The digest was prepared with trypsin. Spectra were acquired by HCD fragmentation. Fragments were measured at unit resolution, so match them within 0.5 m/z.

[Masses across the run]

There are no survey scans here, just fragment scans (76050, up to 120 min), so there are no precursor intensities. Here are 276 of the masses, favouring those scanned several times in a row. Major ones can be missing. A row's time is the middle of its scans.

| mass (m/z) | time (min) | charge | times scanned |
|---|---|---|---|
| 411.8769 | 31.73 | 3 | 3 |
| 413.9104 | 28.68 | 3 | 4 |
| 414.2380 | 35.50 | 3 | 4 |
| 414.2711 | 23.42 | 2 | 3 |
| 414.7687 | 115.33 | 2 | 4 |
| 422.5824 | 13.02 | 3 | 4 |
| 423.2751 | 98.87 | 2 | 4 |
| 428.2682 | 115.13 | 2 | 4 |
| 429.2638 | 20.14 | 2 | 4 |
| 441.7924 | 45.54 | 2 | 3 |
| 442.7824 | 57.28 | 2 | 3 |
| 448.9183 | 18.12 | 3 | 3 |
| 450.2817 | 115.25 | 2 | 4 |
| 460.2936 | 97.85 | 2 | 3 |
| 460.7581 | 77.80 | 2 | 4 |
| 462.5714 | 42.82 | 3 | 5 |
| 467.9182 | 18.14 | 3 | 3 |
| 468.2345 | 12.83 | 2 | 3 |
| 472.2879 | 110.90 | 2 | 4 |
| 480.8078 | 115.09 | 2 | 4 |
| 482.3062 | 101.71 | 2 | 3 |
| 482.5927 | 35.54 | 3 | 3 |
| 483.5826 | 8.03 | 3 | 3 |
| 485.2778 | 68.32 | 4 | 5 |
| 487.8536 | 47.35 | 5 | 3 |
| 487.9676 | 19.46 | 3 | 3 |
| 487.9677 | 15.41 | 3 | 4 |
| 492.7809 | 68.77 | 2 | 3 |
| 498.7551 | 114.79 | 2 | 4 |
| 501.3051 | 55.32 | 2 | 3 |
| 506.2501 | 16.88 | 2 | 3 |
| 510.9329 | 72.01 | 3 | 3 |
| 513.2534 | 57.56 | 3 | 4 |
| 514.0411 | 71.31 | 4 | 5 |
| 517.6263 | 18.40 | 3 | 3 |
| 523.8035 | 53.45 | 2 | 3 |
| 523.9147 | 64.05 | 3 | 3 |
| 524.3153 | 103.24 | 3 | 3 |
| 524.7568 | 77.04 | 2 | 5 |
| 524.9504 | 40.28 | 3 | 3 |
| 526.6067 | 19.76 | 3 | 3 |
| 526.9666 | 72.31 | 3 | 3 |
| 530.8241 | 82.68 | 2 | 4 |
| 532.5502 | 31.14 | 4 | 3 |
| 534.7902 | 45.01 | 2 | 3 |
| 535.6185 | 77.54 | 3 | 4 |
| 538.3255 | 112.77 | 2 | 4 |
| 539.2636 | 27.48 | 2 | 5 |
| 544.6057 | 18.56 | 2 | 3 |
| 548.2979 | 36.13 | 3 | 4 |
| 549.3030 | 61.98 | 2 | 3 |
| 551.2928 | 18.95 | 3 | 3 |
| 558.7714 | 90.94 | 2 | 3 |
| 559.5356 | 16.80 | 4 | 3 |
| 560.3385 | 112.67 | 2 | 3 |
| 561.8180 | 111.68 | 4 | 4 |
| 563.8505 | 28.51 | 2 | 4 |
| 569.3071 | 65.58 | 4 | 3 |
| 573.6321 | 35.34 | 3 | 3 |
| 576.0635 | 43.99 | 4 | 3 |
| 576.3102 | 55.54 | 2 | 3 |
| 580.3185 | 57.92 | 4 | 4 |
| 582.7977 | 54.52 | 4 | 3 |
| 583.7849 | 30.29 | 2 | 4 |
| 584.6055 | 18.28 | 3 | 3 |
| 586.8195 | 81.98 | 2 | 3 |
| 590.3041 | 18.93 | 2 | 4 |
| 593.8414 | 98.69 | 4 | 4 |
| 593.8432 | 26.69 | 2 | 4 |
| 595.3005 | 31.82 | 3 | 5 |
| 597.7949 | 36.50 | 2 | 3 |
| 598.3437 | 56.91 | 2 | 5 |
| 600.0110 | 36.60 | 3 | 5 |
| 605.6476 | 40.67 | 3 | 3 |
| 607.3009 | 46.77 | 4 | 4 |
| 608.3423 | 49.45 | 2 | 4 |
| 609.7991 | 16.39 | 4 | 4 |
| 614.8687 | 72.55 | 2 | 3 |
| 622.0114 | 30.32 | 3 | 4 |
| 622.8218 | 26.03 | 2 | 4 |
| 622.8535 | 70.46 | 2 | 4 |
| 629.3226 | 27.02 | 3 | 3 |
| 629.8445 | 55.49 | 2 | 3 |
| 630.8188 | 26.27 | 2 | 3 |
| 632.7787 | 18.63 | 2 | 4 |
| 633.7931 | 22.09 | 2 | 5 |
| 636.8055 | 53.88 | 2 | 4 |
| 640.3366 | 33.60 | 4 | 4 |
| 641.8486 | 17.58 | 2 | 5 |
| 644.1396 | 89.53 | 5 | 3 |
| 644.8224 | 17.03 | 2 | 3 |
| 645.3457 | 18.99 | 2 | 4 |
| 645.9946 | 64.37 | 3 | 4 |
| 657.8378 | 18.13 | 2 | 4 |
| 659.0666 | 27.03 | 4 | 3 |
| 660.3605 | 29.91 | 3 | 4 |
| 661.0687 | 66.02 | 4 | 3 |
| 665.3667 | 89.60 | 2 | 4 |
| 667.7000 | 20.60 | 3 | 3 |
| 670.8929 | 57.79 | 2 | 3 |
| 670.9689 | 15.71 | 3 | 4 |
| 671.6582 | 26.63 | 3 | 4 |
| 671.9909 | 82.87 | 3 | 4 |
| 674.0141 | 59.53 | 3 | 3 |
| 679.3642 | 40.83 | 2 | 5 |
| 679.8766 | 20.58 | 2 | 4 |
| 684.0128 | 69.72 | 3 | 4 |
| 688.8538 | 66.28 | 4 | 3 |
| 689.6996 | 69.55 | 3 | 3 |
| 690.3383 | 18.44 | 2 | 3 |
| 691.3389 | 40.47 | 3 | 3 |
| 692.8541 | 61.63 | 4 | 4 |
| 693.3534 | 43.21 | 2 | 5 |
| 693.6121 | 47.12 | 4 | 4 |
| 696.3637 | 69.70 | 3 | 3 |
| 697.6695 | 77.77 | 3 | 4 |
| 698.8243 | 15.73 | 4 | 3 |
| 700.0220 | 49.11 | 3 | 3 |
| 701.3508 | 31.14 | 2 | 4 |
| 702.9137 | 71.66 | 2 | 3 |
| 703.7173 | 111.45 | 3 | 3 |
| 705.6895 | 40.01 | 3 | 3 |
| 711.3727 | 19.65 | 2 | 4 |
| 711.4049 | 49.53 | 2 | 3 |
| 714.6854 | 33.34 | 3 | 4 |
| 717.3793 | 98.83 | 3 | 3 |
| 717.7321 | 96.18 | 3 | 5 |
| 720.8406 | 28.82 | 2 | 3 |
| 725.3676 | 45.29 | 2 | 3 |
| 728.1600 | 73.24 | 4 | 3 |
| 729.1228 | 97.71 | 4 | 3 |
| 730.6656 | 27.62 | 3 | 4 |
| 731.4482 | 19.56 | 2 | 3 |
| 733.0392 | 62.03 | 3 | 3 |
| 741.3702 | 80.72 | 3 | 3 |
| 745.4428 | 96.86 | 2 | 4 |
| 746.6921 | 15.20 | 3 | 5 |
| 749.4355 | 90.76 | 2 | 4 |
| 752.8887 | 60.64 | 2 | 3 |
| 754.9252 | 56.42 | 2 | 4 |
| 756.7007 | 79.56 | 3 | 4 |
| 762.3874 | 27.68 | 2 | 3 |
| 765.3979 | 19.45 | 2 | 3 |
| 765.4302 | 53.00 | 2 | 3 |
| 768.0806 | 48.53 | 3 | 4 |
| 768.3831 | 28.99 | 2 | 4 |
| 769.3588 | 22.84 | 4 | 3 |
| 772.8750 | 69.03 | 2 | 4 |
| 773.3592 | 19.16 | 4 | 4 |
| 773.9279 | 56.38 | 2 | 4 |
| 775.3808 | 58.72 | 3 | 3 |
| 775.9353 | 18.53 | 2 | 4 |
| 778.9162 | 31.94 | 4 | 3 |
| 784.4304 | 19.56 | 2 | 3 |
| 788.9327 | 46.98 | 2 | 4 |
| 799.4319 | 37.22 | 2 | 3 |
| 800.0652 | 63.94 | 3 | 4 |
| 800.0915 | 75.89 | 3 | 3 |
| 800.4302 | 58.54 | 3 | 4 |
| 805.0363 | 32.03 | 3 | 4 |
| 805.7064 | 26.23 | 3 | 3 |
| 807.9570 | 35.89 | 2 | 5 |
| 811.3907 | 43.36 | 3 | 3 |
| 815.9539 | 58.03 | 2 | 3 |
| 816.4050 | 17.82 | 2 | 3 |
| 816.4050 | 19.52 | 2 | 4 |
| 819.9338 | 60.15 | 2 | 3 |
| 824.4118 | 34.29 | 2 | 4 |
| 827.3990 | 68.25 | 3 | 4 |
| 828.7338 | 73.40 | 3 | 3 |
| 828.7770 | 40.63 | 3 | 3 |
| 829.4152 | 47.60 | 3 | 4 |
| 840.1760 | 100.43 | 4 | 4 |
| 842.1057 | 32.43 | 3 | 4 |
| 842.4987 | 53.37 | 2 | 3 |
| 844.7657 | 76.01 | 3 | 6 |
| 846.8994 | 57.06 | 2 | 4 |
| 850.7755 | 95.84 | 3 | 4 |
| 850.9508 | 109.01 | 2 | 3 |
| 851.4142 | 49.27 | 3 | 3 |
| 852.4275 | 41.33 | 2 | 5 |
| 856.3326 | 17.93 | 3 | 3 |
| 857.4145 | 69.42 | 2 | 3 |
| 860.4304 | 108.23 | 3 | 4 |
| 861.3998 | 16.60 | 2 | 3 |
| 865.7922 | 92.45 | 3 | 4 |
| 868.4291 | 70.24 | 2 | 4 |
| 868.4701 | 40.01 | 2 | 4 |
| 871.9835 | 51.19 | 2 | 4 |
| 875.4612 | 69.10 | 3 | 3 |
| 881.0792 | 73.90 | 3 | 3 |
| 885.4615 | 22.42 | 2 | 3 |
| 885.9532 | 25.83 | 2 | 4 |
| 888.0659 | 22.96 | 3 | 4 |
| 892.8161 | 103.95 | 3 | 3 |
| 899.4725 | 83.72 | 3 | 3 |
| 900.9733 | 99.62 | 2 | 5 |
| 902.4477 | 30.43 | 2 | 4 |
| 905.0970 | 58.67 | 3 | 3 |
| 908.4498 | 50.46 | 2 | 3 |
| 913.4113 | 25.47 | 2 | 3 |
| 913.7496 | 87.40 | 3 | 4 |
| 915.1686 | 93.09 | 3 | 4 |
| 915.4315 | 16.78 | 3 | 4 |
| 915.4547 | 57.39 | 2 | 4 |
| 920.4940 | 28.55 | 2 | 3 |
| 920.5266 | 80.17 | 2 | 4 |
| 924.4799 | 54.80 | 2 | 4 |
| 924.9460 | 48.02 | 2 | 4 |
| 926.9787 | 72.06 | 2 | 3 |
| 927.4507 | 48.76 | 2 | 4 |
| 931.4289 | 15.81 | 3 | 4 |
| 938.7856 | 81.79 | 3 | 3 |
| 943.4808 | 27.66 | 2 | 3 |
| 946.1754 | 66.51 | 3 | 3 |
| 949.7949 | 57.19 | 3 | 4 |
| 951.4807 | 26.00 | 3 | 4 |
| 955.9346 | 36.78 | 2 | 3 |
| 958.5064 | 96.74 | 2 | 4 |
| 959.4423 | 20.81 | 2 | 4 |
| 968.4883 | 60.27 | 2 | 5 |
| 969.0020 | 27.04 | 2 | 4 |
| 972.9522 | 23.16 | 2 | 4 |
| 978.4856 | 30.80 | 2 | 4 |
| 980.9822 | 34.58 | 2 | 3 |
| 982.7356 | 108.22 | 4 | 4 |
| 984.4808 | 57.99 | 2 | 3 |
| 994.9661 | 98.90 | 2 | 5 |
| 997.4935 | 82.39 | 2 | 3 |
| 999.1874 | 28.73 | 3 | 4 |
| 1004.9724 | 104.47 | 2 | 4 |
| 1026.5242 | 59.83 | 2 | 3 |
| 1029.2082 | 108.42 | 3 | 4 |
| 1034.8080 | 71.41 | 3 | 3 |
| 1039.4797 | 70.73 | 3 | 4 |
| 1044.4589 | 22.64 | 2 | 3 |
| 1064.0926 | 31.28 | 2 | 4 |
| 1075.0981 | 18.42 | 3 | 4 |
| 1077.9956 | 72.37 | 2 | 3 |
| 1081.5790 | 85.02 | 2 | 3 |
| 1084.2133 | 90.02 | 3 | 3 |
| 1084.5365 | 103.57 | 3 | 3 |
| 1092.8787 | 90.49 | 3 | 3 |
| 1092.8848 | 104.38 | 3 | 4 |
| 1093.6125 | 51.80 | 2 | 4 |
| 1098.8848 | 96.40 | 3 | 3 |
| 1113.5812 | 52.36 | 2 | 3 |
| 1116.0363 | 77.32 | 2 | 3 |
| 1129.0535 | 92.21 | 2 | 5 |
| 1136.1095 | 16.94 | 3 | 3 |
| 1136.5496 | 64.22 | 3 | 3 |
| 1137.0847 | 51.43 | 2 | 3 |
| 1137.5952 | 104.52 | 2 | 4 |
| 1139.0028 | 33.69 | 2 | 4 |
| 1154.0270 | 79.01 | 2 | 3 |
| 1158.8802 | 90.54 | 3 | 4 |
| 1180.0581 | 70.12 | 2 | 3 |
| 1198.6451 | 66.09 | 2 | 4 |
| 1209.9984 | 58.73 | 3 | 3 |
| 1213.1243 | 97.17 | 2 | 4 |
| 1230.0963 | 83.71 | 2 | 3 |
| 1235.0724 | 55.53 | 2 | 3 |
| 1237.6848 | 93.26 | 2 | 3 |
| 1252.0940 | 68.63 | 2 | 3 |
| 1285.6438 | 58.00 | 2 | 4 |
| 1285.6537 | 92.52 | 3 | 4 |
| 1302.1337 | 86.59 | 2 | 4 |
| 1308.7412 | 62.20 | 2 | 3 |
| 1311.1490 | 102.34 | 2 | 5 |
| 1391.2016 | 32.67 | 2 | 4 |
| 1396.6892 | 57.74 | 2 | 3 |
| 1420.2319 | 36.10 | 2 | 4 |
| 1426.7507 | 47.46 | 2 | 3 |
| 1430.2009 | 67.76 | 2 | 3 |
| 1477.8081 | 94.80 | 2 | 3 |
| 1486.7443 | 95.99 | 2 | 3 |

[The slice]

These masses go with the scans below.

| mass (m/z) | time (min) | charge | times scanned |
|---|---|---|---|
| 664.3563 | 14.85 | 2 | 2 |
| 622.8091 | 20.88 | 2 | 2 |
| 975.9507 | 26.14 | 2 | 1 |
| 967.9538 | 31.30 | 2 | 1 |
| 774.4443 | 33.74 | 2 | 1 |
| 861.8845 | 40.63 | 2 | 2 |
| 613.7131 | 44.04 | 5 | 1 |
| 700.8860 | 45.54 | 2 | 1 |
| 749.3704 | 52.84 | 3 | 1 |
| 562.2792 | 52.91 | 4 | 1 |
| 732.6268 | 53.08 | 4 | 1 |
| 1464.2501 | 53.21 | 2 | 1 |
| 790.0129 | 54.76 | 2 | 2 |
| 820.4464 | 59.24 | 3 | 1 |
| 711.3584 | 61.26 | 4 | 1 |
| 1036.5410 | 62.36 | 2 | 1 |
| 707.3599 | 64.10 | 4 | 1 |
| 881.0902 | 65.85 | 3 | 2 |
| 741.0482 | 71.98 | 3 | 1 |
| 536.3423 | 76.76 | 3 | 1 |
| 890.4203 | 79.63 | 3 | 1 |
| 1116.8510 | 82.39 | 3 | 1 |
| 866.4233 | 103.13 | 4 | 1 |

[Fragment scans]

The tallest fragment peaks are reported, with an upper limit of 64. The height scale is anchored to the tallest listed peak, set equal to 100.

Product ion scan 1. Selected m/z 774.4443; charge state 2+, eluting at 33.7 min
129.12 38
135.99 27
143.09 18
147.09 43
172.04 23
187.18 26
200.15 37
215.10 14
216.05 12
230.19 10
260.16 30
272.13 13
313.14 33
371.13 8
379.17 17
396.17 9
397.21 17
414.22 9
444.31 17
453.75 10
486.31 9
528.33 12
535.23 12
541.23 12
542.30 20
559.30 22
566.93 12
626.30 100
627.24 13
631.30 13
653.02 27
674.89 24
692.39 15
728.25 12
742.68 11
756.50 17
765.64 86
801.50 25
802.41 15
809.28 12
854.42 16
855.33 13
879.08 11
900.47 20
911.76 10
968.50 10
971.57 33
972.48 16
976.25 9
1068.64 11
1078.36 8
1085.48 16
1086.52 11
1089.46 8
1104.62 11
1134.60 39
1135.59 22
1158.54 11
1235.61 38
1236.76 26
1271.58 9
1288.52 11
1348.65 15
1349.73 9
Interpreted peaks: precursor-H2O^2 (765.64); y1 (147.09); y10 (1134.60); y1-H2O (129.12); y11 (1235.61); b2 (200.15); b3 (313.14); y9 (971.57); y2 (260.16); imm(Y) (135.99); y11 13C (1236.76); y7 (801.50); y12^2 (674.89); a2 (172.04); y10 13C (1135.59); y5 or b5-H2O (559.30); y5-NH3 (542.30); y8 (900.47); b4-NH3 (397.21); y4 (444.31); y12 (1348.65); y7 13C (802.41); b6-NH3 (631.30); b12 (1288.52); b11-NH3 (1158.54); b10 (1104.62); b4 (414.22); b4-H2O (396.17); y12 13C (1349.73); b12-NH3 (1271.58)
Proposed peptide: QALTYAVNKDAIIK 0.99

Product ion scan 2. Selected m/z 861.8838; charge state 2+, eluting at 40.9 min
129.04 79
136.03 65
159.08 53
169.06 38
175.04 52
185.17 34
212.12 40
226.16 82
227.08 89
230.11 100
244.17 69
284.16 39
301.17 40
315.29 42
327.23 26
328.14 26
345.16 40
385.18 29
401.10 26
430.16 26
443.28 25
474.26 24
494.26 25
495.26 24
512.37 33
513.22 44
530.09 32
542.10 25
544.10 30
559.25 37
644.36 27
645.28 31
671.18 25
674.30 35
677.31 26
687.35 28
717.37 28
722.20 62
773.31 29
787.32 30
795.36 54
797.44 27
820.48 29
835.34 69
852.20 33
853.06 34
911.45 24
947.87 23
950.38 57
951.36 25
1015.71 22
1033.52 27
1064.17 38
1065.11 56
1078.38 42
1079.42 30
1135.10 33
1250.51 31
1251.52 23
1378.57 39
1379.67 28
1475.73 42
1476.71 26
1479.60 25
Interpreted peaks: y2-H2O (226.16); y2 (244.17); b6 (835.34); imm(Y) (136.03); b5 (722.20); b7 (950.38); b8 (1078.38); b2 (315.29); y3 (345.16); b11 (1378.57); b4 (559.25); precursor-H2O^2 (853.06); b10 (1250.51); y6 (645.28); b8 13C (1079.42); y7 (773.31); b11 13C (1379.67); b3 (430.16); y3-H2O (327.23); b12 (1479.60); b4-NH3 (542.10); b7 13C (951.36); b10 13C (1251.52)
Proposed peptide: WKDEYLDQGN(+0.98)QTQP 0.50; else WKDEYLDQ(+0.98)GNQTQP 0.25; else WKDEYLDQGNQ(+0.98)TQP 0.20
Same sequence; the site is what is uncertain.

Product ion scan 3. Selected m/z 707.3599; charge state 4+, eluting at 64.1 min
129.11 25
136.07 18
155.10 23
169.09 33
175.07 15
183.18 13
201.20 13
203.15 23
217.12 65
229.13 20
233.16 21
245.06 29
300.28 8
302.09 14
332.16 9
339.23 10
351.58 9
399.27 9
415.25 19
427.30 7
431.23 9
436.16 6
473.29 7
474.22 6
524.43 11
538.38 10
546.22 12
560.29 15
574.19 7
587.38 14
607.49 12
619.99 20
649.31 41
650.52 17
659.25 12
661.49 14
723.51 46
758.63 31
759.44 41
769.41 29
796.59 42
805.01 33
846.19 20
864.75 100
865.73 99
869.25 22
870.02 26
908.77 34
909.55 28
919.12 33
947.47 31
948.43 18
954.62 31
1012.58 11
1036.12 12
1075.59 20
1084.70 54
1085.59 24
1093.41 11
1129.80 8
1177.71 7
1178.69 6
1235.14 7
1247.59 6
Interpreted peaks: a2 (217.12); y20^2 (1084.70); y20^3 (723.51); y7-H2O (759.44); y6 (649.31); y15^2 (805.01); y17^2 (919.12); y9 (947.47); y18^2 (954.62); b2 (245.06); y14^2 (769.41); y16^2 (869.25); y2-NH3 (229.13); y10 (1075.59); imm(Y) (136.07); y9 13C (948.43); y1 (175.07); y12^2 (661.49); b6 (659.25); y19^2 (1036.12); y10^2 (538.38); y22^2 (1177.71); y23^2 (1235.14); b4 (473.29)
Proposed peptide: IMLDGEPYAVEASEFVKP(+15.99)GKGQAFAR 0.70

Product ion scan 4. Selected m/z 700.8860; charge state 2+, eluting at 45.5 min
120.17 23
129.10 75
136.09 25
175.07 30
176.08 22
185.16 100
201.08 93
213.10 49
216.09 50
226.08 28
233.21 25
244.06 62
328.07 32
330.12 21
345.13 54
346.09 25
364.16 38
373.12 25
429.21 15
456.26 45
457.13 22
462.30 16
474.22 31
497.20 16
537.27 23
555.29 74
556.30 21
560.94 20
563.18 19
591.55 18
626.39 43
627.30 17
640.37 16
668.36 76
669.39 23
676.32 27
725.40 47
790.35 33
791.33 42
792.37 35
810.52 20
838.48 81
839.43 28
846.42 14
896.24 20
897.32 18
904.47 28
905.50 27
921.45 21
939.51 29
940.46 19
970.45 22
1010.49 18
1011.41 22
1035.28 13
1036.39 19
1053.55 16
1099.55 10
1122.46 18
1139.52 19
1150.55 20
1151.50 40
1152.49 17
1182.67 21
Interpreted peaks: a2 (185.16); y2-H2O (201.08); b8 (838.48); b6 (668.36); b5 (555.29); b2 (213.10); b7 (725.40); b4 (456.26); b3 (328.07); b9 (939.51); b8 13C (839.43); y6 (676.32); b5-H2O (537.27); b6 13C (669.39); b5 13C (556.30); y3-H2O (330.12); b9-H2O (921.45); b11 (1182.67); a8 (810.52); b9 13C (940.46); y5 (563.18); a6 (640.37); b10 (1053.55); y8 (846.42)
Proposed peptide: LVDKVIGITNEEA 0.99

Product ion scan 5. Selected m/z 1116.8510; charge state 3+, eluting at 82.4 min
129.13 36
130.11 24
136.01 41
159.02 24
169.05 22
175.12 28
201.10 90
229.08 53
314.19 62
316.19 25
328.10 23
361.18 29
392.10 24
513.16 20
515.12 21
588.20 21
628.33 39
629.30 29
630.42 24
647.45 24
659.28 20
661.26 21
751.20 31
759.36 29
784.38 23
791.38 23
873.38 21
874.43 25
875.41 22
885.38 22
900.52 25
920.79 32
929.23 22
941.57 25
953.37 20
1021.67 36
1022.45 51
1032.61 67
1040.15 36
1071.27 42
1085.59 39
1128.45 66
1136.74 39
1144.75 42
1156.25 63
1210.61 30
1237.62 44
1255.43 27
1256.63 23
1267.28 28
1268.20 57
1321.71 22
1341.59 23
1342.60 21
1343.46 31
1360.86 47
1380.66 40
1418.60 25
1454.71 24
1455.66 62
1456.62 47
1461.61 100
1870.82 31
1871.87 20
Interpreted peaks: y25^2 (1461.61); b2 (201.10); b21-H2O^2 (1156.25); b3 (314.19); y22^2 (1268.20); y18^2 (1022.45); y23^2 (1360.86); y20^2 (1144.75); y19^2 (1071.27); imm(Y) (136.01); b6 (628.33); y21^2 (1210.61); b25^2 or y24^2 (1418.60); imm(W) (159.02); b24-NH3^2 or b24-H2O^2 (1341.59); b8 (929.23); y11 (1321.71); y11^2 (661.26); y4 (513.16)
Proposed peptide: AEILSNWN(+0.98)MFVGSQATNYGEDLTRHHDEL 0.50; else AEILSN(+0.98)WNMFVGSQATNYGEDLTRHHDEL 0.25; else AEILSNWNMFVGSQATNYGEDLTRHHDEL at M+1 0.15
The 1 Da shift has two readings: isotope or deamidation.

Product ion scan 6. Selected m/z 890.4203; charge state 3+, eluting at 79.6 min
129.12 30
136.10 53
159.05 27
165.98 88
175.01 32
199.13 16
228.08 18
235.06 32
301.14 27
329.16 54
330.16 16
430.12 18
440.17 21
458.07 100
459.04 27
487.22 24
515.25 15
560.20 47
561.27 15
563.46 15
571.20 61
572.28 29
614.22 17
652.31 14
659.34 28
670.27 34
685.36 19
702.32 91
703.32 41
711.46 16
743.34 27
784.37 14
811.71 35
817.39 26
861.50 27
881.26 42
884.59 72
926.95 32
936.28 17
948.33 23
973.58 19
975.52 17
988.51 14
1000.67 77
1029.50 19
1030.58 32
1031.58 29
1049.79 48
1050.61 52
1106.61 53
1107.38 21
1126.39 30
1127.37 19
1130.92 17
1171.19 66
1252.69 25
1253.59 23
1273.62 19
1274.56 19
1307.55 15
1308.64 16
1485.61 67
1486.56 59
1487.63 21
Interpreted peaks: b3 (458.07); y6 (702.32); b1 (165.98); y17^2 (1000.67); precursor-H2O^3 (884.59); y13 (1485.61); y20^2 (1171.19); b4 (571.20); y13 13C (1486.56); b2 (329.16); y19^2 (1106.61); imm(Y) (136.10); y18^2 (1049.79); y6 13C (703.32); y14^2 (811.71); b5 (670.27); y1 (175.01); y16^2 (926.95); b4 13C (572.28); y13^2 (743.34); y15^2 (861.50); b3 13C (459.04); a2 (301.14); b6 (817.39); y21^2 (1252.69); b7 (948.33); b3-H2O (440.17); y11 (1273.62); b8-H2O (1029.50); y11 13C (1274.56); y6-NH3 (685.36); a3 (430.12); b16-H2O^2 (975.52); b5-H2O (652.31); y7-NH3 (784.37)
Proposed peptide: (+27.99)-HYEIVFMVHPDQSEQVPGMIER 0.80

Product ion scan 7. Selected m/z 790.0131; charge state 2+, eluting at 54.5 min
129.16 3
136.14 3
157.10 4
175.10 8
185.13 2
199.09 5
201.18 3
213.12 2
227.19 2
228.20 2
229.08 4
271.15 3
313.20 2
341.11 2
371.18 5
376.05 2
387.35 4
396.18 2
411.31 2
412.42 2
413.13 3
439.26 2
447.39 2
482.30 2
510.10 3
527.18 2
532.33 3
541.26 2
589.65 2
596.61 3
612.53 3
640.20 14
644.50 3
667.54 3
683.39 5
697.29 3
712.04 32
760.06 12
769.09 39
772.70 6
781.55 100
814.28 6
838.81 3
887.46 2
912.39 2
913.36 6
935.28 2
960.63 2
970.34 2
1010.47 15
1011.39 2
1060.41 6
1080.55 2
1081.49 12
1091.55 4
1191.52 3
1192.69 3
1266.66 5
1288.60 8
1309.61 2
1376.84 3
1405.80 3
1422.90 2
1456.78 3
Interpreted peaks: y13^2 (712.04); y1 (175.10); y12 (1266.66); y3 (387.35); y1-H2O (157.10); y13-NH3 (1405.80); a1 (129.16); b6 (667.54); y2-NH3 (271.15); a13 (1376.84); y8 (912.39); b2 (313.20)
Proposed peptide: RRVVVGLLLGEVIR 0.99

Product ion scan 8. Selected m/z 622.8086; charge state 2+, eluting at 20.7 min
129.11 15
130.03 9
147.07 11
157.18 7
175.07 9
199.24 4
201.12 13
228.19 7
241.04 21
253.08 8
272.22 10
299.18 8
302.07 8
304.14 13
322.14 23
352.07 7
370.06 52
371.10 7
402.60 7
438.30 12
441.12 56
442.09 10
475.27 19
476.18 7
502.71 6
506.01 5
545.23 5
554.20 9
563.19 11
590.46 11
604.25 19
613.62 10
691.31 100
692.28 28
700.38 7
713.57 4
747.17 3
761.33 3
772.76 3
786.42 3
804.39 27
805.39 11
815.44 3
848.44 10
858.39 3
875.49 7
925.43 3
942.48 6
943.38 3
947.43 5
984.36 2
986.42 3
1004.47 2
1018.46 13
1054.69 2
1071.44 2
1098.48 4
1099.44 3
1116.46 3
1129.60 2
Interpreted peaks: y6 (691.31); b4 (441.12); b3 (370.06); y6 13C (692.28); y7 (804.39); b2 (241.04); y5 (604.25); y4 (475.27); y1-H2O (129.11); y8^2 (438.30); y1 (147.07); y7 13C (805.39); precursor-H2O^2 (613.62); b4 13C (442.09); b5 (554.20); y8 (875.49); y7^2 (402.60); y4 13C (476.18); b3 13C (371.10); b3-H2O (352.07); y9^2 (502.71); b9 (942.48); b10 (1098.48); b9-NH3 (925.43); y9-H2O (986.42); y8-NH3 (858.39); b10 13C (1099.44); y7-H2O (786.42); y10-NH3 (1116.46); b9 13C (943.38); y9 (1004.47)
Proposed peptide: (-17.03)-QEEAISEATRK 0.99

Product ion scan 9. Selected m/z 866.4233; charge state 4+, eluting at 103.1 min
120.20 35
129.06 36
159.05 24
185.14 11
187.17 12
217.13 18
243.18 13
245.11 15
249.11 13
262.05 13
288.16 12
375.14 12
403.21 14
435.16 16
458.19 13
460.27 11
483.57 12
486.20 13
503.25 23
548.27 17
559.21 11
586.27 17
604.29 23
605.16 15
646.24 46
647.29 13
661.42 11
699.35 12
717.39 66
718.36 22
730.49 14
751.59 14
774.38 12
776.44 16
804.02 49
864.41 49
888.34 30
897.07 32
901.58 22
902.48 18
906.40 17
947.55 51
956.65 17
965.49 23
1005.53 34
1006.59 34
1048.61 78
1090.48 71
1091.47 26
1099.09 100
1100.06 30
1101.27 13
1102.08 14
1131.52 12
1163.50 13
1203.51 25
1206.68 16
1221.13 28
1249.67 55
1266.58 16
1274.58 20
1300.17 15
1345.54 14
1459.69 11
Interpreted peaks: y19^2 (1099.09); y18^2 (1048.61); y9 (1090.48); b6 (717.39); y22^2 (1249.67); y16^2 (947.55); b7 (864.41); y14^2 (804.02); y5 (646.24); y1-H2O (129.06); imm(F) (120.20); y15^2 (897.07); y7 (888.34); y21^2 (1221.13); y9 13C (1091.47); y10 (1203.51); imm(W) (159.05); b5 (604.29); b4 (503.25); b8 (965.49); b6 13C (718.36); y11 (1274.58); b5-H2O (586.27); b11 (1266.58); y23^2 (1300.17); y12 or b24^2 (1345.54); y13^2 (730.49); y20^2 (1163.50); b2 (243.18); b4-NH3 (486.20); y5 13C (647.29); y6 (774.38); b8^2 (483.57); b6-H2O or y18^3 (699.35); y13 (1459.69)
Proposed peptide: KNFITLFTGN(+0.98)ETSDTWFNAAIAMNKPWSEK 0.95

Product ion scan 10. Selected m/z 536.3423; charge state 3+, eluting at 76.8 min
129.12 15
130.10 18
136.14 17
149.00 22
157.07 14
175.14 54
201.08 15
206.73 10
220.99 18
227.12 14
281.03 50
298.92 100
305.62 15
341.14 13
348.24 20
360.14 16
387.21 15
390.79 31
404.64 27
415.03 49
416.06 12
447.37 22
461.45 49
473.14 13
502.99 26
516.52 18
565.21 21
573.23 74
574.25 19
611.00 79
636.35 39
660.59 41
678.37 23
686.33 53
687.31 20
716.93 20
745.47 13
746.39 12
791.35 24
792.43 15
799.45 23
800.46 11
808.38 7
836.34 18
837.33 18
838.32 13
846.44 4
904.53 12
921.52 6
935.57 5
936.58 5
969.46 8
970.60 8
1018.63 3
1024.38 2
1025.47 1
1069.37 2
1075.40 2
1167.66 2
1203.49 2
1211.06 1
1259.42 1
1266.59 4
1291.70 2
Interpreted peaks: b11^2 (611.00); y5 (573.23); y1 (175.14); y6 (686.33); b8^2 (461.45); b12^2 (660.59); b7^2 (404.64); b6-NH3 (678.37); y7 (799.45); y6 13C (687.31); b13^2 (716.93); b6^2 (348.24); y5 13C (574.25); y4 (516.52); b3^2 (220.99); y3 (387.21); a1 or y1-H2O (157.07); b2 (341.14); y7 13C (800.46); y9 (969.46); b7 (808.38); b8 (921.52); y12 (1266.59); y11 (1167.66)
Proposed peptide: (+27.99)-RRVVVGLLLGEVIR 0.30

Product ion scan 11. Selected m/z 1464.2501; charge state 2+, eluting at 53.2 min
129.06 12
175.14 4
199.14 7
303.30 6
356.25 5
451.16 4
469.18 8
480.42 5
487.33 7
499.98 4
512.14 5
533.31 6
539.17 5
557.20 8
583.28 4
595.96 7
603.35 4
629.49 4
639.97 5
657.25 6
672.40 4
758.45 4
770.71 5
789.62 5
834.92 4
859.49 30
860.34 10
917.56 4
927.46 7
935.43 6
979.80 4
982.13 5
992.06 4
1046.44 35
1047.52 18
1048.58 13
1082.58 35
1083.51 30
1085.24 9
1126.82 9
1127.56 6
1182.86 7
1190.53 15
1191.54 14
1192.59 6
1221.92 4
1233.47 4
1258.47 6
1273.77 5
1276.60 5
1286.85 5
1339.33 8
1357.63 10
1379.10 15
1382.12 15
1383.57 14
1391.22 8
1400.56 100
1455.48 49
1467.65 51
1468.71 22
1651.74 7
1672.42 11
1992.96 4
Interpreted peaks: y13 (1467.65); precursor-H2O^2 (1455.48); y7 (859.49); y13 13C (1468.71); y1-H2O (129.06); y7 13C (860.34); b5-NH3 (557.20); b4-H2O (469.18); y15 (1651.74); b6-H2O (657.25); b8 (935.43); b12-H2O (1258.47); b12 (1276.60); y11 (1233.47); y6 (758.45); y19 (1992.96); b8-H2O (917.56)
Proposed peptide: EQQTSTFLGNGIAIPHGTTDTRDQVLK 0.90

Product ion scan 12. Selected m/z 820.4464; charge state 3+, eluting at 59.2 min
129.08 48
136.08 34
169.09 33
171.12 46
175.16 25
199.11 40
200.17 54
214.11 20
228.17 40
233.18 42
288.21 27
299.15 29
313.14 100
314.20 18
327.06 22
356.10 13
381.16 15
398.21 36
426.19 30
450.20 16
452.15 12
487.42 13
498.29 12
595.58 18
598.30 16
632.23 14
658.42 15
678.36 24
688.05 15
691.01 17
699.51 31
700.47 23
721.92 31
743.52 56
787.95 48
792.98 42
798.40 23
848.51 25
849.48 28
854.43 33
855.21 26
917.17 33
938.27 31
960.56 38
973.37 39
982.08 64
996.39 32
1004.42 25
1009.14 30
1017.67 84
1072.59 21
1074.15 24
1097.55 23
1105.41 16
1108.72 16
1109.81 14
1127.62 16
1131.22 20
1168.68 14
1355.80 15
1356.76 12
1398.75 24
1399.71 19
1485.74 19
Interpreted peaks: b3 (313.14); y18^2 (1017.67); y17^2 (982.08); y13^2 (743.52); y2-H2O (200.17); y1-H2O (129.08); a2 (171.12); y14^2 (792.98); b2 (199.11); a4 (398.21); imm(Y) (136.08); y16^2 (938.27); b4 (426.19); y19^2 (1074.15); y12 (1398.75); y9 (1072.59); y20^2 (1131.22); y12 13C (1399.71); y13 (1485.74); y12-H2O^2 (691.01); y8^2 (487.42)
Proposed peptide: VVNIASYQVSPNDVVSIREK(+43.01)AK 0.75

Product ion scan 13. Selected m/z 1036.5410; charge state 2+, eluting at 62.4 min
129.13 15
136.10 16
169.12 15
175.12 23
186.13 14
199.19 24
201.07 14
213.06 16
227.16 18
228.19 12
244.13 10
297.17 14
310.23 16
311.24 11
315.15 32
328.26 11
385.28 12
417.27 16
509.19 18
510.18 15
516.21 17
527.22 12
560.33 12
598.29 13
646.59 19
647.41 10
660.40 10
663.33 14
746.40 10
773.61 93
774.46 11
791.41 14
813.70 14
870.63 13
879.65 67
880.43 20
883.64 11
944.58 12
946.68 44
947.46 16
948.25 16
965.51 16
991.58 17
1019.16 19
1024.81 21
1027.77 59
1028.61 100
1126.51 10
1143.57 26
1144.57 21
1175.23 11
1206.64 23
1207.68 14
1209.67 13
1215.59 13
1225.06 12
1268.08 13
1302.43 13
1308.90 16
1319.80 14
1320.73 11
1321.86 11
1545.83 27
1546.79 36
Interpreted peaks: y13^2 (773.61); y15^2 (879.65); precursor-H2O^2 (1027.77); b3 (315.15); y13 (1545.83); y10 (1206.64); y1 (175.12); b5-H2O (509.19); y4 (516.21); y8 (991.58); y3 (417.27); b2-NH3 (169.12); y11 (1319.80); y6 (791.41); b3-H2O (297.17); b2 (186.13); y10 13C (1207.68); y5 (663.33); b5 (527.22); y11 13C (1320.73); y11^2 (660.40)
Proposed peptide: QGEPDPELNTSLKFVIER 0.99

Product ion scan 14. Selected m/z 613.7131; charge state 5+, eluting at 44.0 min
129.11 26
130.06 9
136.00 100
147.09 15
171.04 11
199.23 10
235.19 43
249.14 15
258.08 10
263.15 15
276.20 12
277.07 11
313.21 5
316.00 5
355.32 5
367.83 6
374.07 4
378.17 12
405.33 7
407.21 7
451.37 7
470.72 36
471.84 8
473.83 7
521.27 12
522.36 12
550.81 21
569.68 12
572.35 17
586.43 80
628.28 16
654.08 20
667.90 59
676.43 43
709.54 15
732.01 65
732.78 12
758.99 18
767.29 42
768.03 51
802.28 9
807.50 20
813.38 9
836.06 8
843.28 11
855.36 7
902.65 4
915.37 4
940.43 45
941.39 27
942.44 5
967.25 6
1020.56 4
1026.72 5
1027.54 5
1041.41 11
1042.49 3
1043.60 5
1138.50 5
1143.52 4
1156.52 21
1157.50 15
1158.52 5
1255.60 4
Interpreted peaks: imm(Y) (136.00); b11^2 (586.43); b13^2 (732.01); b12^2 (667.90); y8 (940.43); b6 (676.43); b14^2 (767.29); y8^2 (470.72); y8 13C (941.39); y1-H2O (129.11); b10^2 (550.81); y10 (1156.52); y11^2 (628.28); y1 (147.09); y10 13C (1157.50); y9^2 (521.27); y2 (276.20); y7 (843.28); y9 (1041.41); y2-H2O (258.08); y14^2 (802.28); b7 (813.38); y3 (405.33); b3 (407.21); b9 (1043.60); y10-H2O (1138.50); y11 (1255.60); y9 13C (1042.49)
Proposed peptide: HRIVGIHTEGAYQAIYVDTPGLHMEEK 0.99

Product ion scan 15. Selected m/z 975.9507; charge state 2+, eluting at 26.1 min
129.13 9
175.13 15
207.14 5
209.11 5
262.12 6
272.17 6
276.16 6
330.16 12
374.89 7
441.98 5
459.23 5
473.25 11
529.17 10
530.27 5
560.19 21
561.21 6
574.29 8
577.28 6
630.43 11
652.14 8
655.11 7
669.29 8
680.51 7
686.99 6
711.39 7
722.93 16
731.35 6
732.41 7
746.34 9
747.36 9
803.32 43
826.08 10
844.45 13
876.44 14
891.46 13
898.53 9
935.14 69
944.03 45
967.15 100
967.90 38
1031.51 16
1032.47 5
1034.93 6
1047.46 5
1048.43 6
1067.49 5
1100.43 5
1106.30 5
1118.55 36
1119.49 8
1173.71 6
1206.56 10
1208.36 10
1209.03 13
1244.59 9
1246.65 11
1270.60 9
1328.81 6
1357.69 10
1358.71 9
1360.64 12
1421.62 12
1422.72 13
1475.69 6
Interpreted peaks: precursor-H2O^2 (967.15); y7 (803.32); precursor-NH3^2 (967.90); y10 (1118.55); y5 or y10^2 (560.19); y9 (1031.51); y1 (175.13); y15^2 (876.44); y12 (1360.64); b3-NH3 (330.16); y11 (1246.65); y6 (746.34); y8-H2O (898.53); b5-NH3 (574.29); y10 13C (1119.49); y13 (1475.69); y9 13C (1032.47); b4-NH3 (459.23); y10-H2O (1100.43)
Proposed peptide: QAM(+15.99)EDNKSDIGWGSQIR 0.99

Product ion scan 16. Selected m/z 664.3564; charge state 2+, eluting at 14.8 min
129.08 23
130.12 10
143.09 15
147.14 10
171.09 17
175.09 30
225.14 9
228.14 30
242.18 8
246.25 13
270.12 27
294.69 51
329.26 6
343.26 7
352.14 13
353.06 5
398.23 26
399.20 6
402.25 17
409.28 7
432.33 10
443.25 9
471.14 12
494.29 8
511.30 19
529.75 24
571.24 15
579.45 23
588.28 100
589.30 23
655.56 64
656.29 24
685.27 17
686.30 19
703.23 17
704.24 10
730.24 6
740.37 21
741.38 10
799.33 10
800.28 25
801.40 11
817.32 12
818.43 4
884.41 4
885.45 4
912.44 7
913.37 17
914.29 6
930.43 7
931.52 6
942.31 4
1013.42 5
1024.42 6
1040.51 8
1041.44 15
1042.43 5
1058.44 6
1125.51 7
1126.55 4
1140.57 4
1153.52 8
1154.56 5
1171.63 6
Interpreted peaks: y5 (588.28); precursor-H2O^2 (655.56); y2-H2O (228.14); y1 (175.09); b3 (270.12); b4 (398.23); y9^2 (529.75); y10^2 (579.45); y5 13C (589.30); b7 (740.37); y6-NH3 (686.30); b5 (511.30); y6-H2O (685.27); y6 (703.23); y3 (402.25); b2 (171.09); y9-NH3 (1041.44); y5-NH3 (571.24); a2 (143.09); y2 (246.25); y6^2 (352.14); y7 (817.32); y7-H2O (799.33); y6 13C (704.24); b7 13C (741.38); y9-H2O (1040.51); b5-NH3 (494.29); b11 (1153.52); a3 (242.18); y7^2 (409.28); y8 (930.43); a11 (1125.51); y6-H2O^2 (343.26); y8-H2O (912.44); y9 (1058.44); b4 13C (399.20); b11 13C (1154.56); y9-NH3 13C (1042.43); y10-NH3 (1140.57); y7 13C (818.43)
Proposed peptide: GLVQINN(+0.98)GERAR 0.99

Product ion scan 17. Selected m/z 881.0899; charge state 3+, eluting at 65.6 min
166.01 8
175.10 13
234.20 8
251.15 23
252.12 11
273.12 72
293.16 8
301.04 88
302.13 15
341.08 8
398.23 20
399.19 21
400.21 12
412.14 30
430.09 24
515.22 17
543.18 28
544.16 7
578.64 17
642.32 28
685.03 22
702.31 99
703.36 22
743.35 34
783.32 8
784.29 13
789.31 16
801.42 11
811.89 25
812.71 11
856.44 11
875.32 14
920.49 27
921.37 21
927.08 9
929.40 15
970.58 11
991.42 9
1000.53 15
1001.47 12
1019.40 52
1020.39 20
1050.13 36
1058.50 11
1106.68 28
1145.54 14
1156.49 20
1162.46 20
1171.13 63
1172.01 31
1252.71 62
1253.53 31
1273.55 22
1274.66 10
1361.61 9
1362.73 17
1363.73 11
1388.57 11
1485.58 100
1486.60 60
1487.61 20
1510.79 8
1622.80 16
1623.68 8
Interpreted peaks: y13 (1485.58); y6 (702.31); b2 (301.04); a2 (273.12); y20^2 (1171.13); y21^2 (1252.71); y13 13C (1486.60); b8 (1019.40); y18^2 (1050.13); y13^2 (743.35); b3-H2O (412.14); b5 (642.32); y19^2 (1106.68); b4 (543.18); b7 (920.49); y14^2 (811.89); b3 (430.09); b11^2 (685.03); y6 13C (703.36); y11 (1273.55); y3-H2O (399.19); y20-NH3^2 or y20-H2O^2 (1162.46); b8 13C (1020.39); b9 (1156.49); b9^2 (578.64); a4 (515.22); b6 (789.31); y14 (1622.80); y8 (929.40); y17^2 (1000.53); y10 (1145.54); precursor-H2O^3 (875.32); y7-NH3 (784.29); y1 (175.10); y12 (1388.57); y7 (801.42); b16^2 (970.58); y9 (1058.50); y11 13C (1274.66); a8 or y17-H2O^2 (991.42); y16^2 (927.08); y7-H2O or b13-H2O^2 (783.32); y14 13C (1623.68); b4 13C (544.16)
Proposed peptide: HYEIVFMVHPDQSEQVPGMIER 0.99

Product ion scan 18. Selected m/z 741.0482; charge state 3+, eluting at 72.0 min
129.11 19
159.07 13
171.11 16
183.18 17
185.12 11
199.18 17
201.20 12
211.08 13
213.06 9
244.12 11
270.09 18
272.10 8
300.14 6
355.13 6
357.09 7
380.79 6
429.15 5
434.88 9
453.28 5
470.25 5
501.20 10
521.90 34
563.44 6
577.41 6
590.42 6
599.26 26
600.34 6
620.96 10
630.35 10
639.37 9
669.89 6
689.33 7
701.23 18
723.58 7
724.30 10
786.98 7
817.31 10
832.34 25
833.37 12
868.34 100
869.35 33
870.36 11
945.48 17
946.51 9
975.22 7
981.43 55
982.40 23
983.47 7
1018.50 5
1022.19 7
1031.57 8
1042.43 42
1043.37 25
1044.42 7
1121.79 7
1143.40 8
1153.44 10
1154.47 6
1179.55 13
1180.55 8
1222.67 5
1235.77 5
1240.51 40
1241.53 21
Interpreted peaks: b8 (868.34); b9 (981.43); y8 (1042.43); y10 (1240.51); y8^2 (521.90); b8 13C (869.35); b5 (599.26); y6 (832.34); y8 13C (1043.37); b9 13C (982.40); y10 13C (1241.53); y5 (701.23); b2 (270.09); y7 (945.48); b11 (1179.55); y6 13C (833.37); y10^2 (620.96); y3 (501.20); b8^2 (434.88); y7 13C (946.51); y9 (1143.40); b11 13C (1180.55); b3 (357.09); b5^2 (300.14); b5 13C (600.34); b11^2 (590.42); b4-NH3 (453.28); b4 (470.25)
Proposed peptide: LRSIEPGDIPTPLMAEYYR 0.99

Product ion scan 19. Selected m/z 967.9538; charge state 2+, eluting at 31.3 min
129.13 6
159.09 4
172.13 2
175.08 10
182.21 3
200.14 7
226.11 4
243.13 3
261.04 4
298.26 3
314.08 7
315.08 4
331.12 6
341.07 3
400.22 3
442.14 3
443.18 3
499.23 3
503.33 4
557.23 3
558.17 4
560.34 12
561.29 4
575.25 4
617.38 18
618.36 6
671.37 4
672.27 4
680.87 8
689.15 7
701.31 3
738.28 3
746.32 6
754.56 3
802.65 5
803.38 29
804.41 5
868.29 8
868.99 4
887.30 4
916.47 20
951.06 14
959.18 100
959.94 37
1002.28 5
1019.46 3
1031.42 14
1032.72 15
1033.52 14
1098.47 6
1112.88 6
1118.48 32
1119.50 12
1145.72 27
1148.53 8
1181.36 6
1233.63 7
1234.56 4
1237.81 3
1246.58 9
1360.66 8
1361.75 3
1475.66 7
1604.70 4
Relative to scan 15, the neutral mass is about 15.99 Da lighter. The peaks in common include scan 15's y1, y6, y7, y9, y10, y11, y12 and y13. Shifted by that mass, divided by the ion's charge: scan 15's y15^2 to 868.29.
Interpreted peaks: precursor-H2O^2 (959.18); y10 (1118.48); y7 (803.38); y8 (916.47); y9 (1031.42); y5 (560.34); y10 13C (1119.50); y1 (175.08); y11 (1246.58); y12 (1360.66); y15^2 (868.29); y12^2 (680.87); b6 (689.15); y13 (1475.66); b2 (200.14); b3-NH3 (314.08); y6 (746.32); b3 (331.12); b9-NH3 (1002.28); y7 13C (804.41); imm(W) (159.09); b8-NH3 (887.30); b5-NH3 (558.17); y4 (503.33); y14 (1604.70); y5 13C (561.29); b5 (575.25); b5-H2O (557.23); b9 (1019.46); b4-H2O (442.14); y12 13C (1361.75); y13^2 (738.28); b2-H2O (182.21); a2 (172.13)
Proposed peptide: QAMEDNKSDIGWGSQIR 0.99

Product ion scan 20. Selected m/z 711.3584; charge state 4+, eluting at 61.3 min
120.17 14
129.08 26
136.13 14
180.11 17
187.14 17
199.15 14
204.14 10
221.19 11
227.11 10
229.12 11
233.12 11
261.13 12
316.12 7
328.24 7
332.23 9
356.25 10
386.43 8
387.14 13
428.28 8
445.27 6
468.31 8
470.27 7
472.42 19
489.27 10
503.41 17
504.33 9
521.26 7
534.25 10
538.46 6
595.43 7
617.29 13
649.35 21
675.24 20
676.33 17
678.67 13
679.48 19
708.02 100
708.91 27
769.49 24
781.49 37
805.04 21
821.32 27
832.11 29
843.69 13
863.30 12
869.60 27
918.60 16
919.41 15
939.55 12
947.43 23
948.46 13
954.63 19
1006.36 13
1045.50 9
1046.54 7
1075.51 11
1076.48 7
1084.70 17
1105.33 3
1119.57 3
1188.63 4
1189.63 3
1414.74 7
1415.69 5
Interpreted peaks: y16^2 (869.60); y14^2 (769.49); y9 (947.43); y6 (649.35); y15^2 (805.04); b6 (675.24); y18^2 (954.63); y20^2 (1084.70); imm(Y) (136.13); imm(F) (120.17); b9 (1006.36); b2 (261.13); b17-H2O^2 (939.55); y2-NH3 (229.12); y10 (1075.51); a2 (233.12); b3-H2O (356.25); b4 (489.27); b8^2 (468.31); y10 13C (1076.48); y10^2 (538.46); b10 (1105.33)
Proposed peptide: IM(+15.99)LDGEPYAVEASEFVKP(+15.99)GKGQAFAR 0.35

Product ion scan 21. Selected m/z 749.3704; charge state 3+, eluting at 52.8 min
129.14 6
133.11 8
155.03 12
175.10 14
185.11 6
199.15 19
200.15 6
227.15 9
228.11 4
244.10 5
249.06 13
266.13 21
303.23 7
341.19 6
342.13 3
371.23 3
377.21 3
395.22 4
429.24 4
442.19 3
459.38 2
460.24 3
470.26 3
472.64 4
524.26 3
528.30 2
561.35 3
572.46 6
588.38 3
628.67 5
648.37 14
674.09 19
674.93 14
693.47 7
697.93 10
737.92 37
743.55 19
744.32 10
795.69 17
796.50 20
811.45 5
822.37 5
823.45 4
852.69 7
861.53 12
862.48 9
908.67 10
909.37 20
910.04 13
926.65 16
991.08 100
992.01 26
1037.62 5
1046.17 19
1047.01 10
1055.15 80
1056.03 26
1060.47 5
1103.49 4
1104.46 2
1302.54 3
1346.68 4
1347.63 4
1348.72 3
Interpreted peaks: y16^2 (991.08); y17^2 (1055.15); b2 (266.13); y17-H2O^2 (1046.17); precursor-H2O^3 (743.55); y15^2 (926.65); y1 (175.10); y5 (648.37); b2-NH3 (249.06); y7 (861.53); b11^2 (693.47); b9^2 (572.46); y13^2 (811.45); b3 (395.22); y9 (1103.49); b7^2 (472.64); b4 (524.26); y4 (561.35); b3-H2O (377.21); y3-H2O (442.19); y11 (1302.54); y3 (460.24); y9 13C (1104.46)
Proposed peptide: HQEETYRQALENVSTWVR 0.99

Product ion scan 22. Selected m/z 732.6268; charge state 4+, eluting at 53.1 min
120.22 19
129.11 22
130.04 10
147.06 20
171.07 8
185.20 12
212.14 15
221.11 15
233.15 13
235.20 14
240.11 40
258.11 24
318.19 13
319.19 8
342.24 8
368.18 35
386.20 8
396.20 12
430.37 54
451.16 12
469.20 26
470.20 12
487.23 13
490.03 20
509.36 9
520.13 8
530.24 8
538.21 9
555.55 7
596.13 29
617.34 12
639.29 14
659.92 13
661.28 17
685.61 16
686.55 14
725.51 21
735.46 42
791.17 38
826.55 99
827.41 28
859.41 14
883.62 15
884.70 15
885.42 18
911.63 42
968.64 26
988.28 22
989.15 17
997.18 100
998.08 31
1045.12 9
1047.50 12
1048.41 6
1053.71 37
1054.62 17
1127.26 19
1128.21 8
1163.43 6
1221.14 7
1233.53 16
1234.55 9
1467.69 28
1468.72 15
The same neutral mass as scan 11, at another charge and at about the same time. Shared peaks include scan 11's y7, y11 and y13.
Interpreted peaks: y19^2 (997.18); y15^2 (826.55); y7^2 (430.37); y17^2 (911.63); b2-H2O (240.11); y14^2 (791.17); y20^2 (1053.71); b3-H2O (368.18); y13 (1467.69); b4-H2O or y4-H2O (469.20); y18^2 or b19-H2O^2 (968.64); b2 (258.11); y1-H2O (129.11); y13-H2O^2 (725.51); y13^3 (490.03); y1 (147.06); imm(F) (120.22); y21^2 (1127.26); y11 (1233.53); y13 13C (1468.72); y7 (859.41); y4 or b4 (487.23); y11^2 (617.34); y9^2 (538.21); y11 13C (1234.55); b3 (386.20); y3-NH3 (342.24); b11 (1163.43)
Proposed peptide: EQQTSTFLGNGIAIPHGTTDTRDQVLK 0.99

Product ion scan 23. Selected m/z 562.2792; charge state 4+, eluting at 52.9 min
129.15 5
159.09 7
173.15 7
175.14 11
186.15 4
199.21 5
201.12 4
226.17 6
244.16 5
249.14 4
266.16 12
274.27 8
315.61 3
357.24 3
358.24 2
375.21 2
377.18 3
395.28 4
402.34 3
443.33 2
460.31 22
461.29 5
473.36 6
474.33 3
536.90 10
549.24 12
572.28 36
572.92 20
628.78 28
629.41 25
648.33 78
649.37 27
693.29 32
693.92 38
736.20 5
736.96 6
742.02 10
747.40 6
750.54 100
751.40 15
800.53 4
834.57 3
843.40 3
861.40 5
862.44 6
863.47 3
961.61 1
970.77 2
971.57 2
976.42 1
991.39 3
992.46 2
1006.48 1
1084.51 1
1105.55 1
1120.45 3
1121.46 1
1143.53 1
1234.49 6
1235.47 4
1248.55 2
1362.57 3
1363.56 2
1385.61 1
Same neutral mass as scan 21, at another charge and at about the same time. The peaks in common include that scan's b2, b3, b9^2, b11^2, y1, y3, y5 and y7.
Interpreted peaks: b12^2 (750.54); y5 (648.33); b9^2 (572.28); b11^2 (693.29); b10^2 (628.78); y5 13C (649.37); y3 (460.31); b2 (266.16); y1 (175.14); b8^2 (536.90); y2 (274.27); imm(W) (159.09); y6 (747.40); y14^2 (862.44); y3 13C (461.29); y7 (861.40); b2-NH3 (249.14); b3 (395.28); b14-H2O^2 (834.57); b3-H2O (377.18); y3-NH3 (443.33); b9 (1143.53); b11 (1385.61)
Proposed peptide: HQEETYRQALENVSTWVR 0.99

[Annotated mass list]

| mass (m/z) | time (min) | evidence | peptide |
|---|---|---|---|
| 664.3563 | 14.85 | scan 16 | GLVQINN(+0.98)GERAR |
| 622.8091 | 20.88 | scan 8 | (-17.03)-QEEAISEATRK |
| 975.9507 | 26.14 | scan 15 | QAM(+15.99)EDNKSDIGWGSQIR |
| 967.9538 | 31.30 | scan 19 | QAMEDNKSDIGWGSQIR |
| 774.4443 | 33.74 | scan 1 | QALTYAVNKDAIIK |
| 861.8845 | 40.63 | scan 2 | WKDEYLDQGN(+0.98)QTQP (site uncertain) |
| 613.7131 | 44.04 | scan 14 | HRIVGIHTEGAYQAIYVDTPGLHMEEK |
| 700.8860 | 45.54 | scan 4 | LVDKVIGITNEEA |
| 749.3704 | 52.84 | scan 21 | HQEETYRQALENVSTWVR |
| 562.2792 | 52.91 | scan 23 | HQEETYRQALENVSTWVR |
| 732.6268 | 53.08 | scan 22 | EQQTSTFLGNGIAIPHGTTDTRDQVLK |
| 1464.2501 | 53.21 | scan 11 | EQQTSTFLGNGIAIPHGTTDTRDQVLK |
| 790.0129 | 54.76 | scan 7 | RRVVVGLLLGEVIR |
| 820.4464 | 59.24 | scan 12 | VVNIASYQVSPNDVVSIREK(+43.01)AK (uncertain) |
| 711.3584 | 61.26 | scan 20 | IM(+15.99)LDGEPYAVEASEFVKP(+15.99)GKGQAFAR (only a guess) |
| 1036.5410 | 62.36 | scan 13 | QGEPDPELNTSLKFVIER |
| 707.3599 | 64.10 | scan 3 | IMLDGEPYAVEASEFVKP(+15.99)GKGQAFAR (uncertain) |
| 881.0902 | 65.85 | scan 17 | HYEIVFMVHPDQSEQVPGMIER |
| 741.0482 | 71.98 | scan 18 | LRSIEPGDIPTPLMAEYYR |
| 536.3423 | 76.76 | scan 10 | (+27.99)-RRVVVGLLLGEVIR (only a guess) |
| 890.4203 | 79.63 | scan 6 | (+27.99)-HYEIVFMVHPDQSEQVPGMIER (uncertain) |
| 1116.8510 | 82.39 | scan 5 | AEILSNWN(+0.98)MFVGSQATNYGEDLTRHHDEL (uncertain) |
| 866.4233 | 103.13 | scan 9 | KNFITLFTGN(+0.98)ETSDTWFNAAIAMNKPWSEK |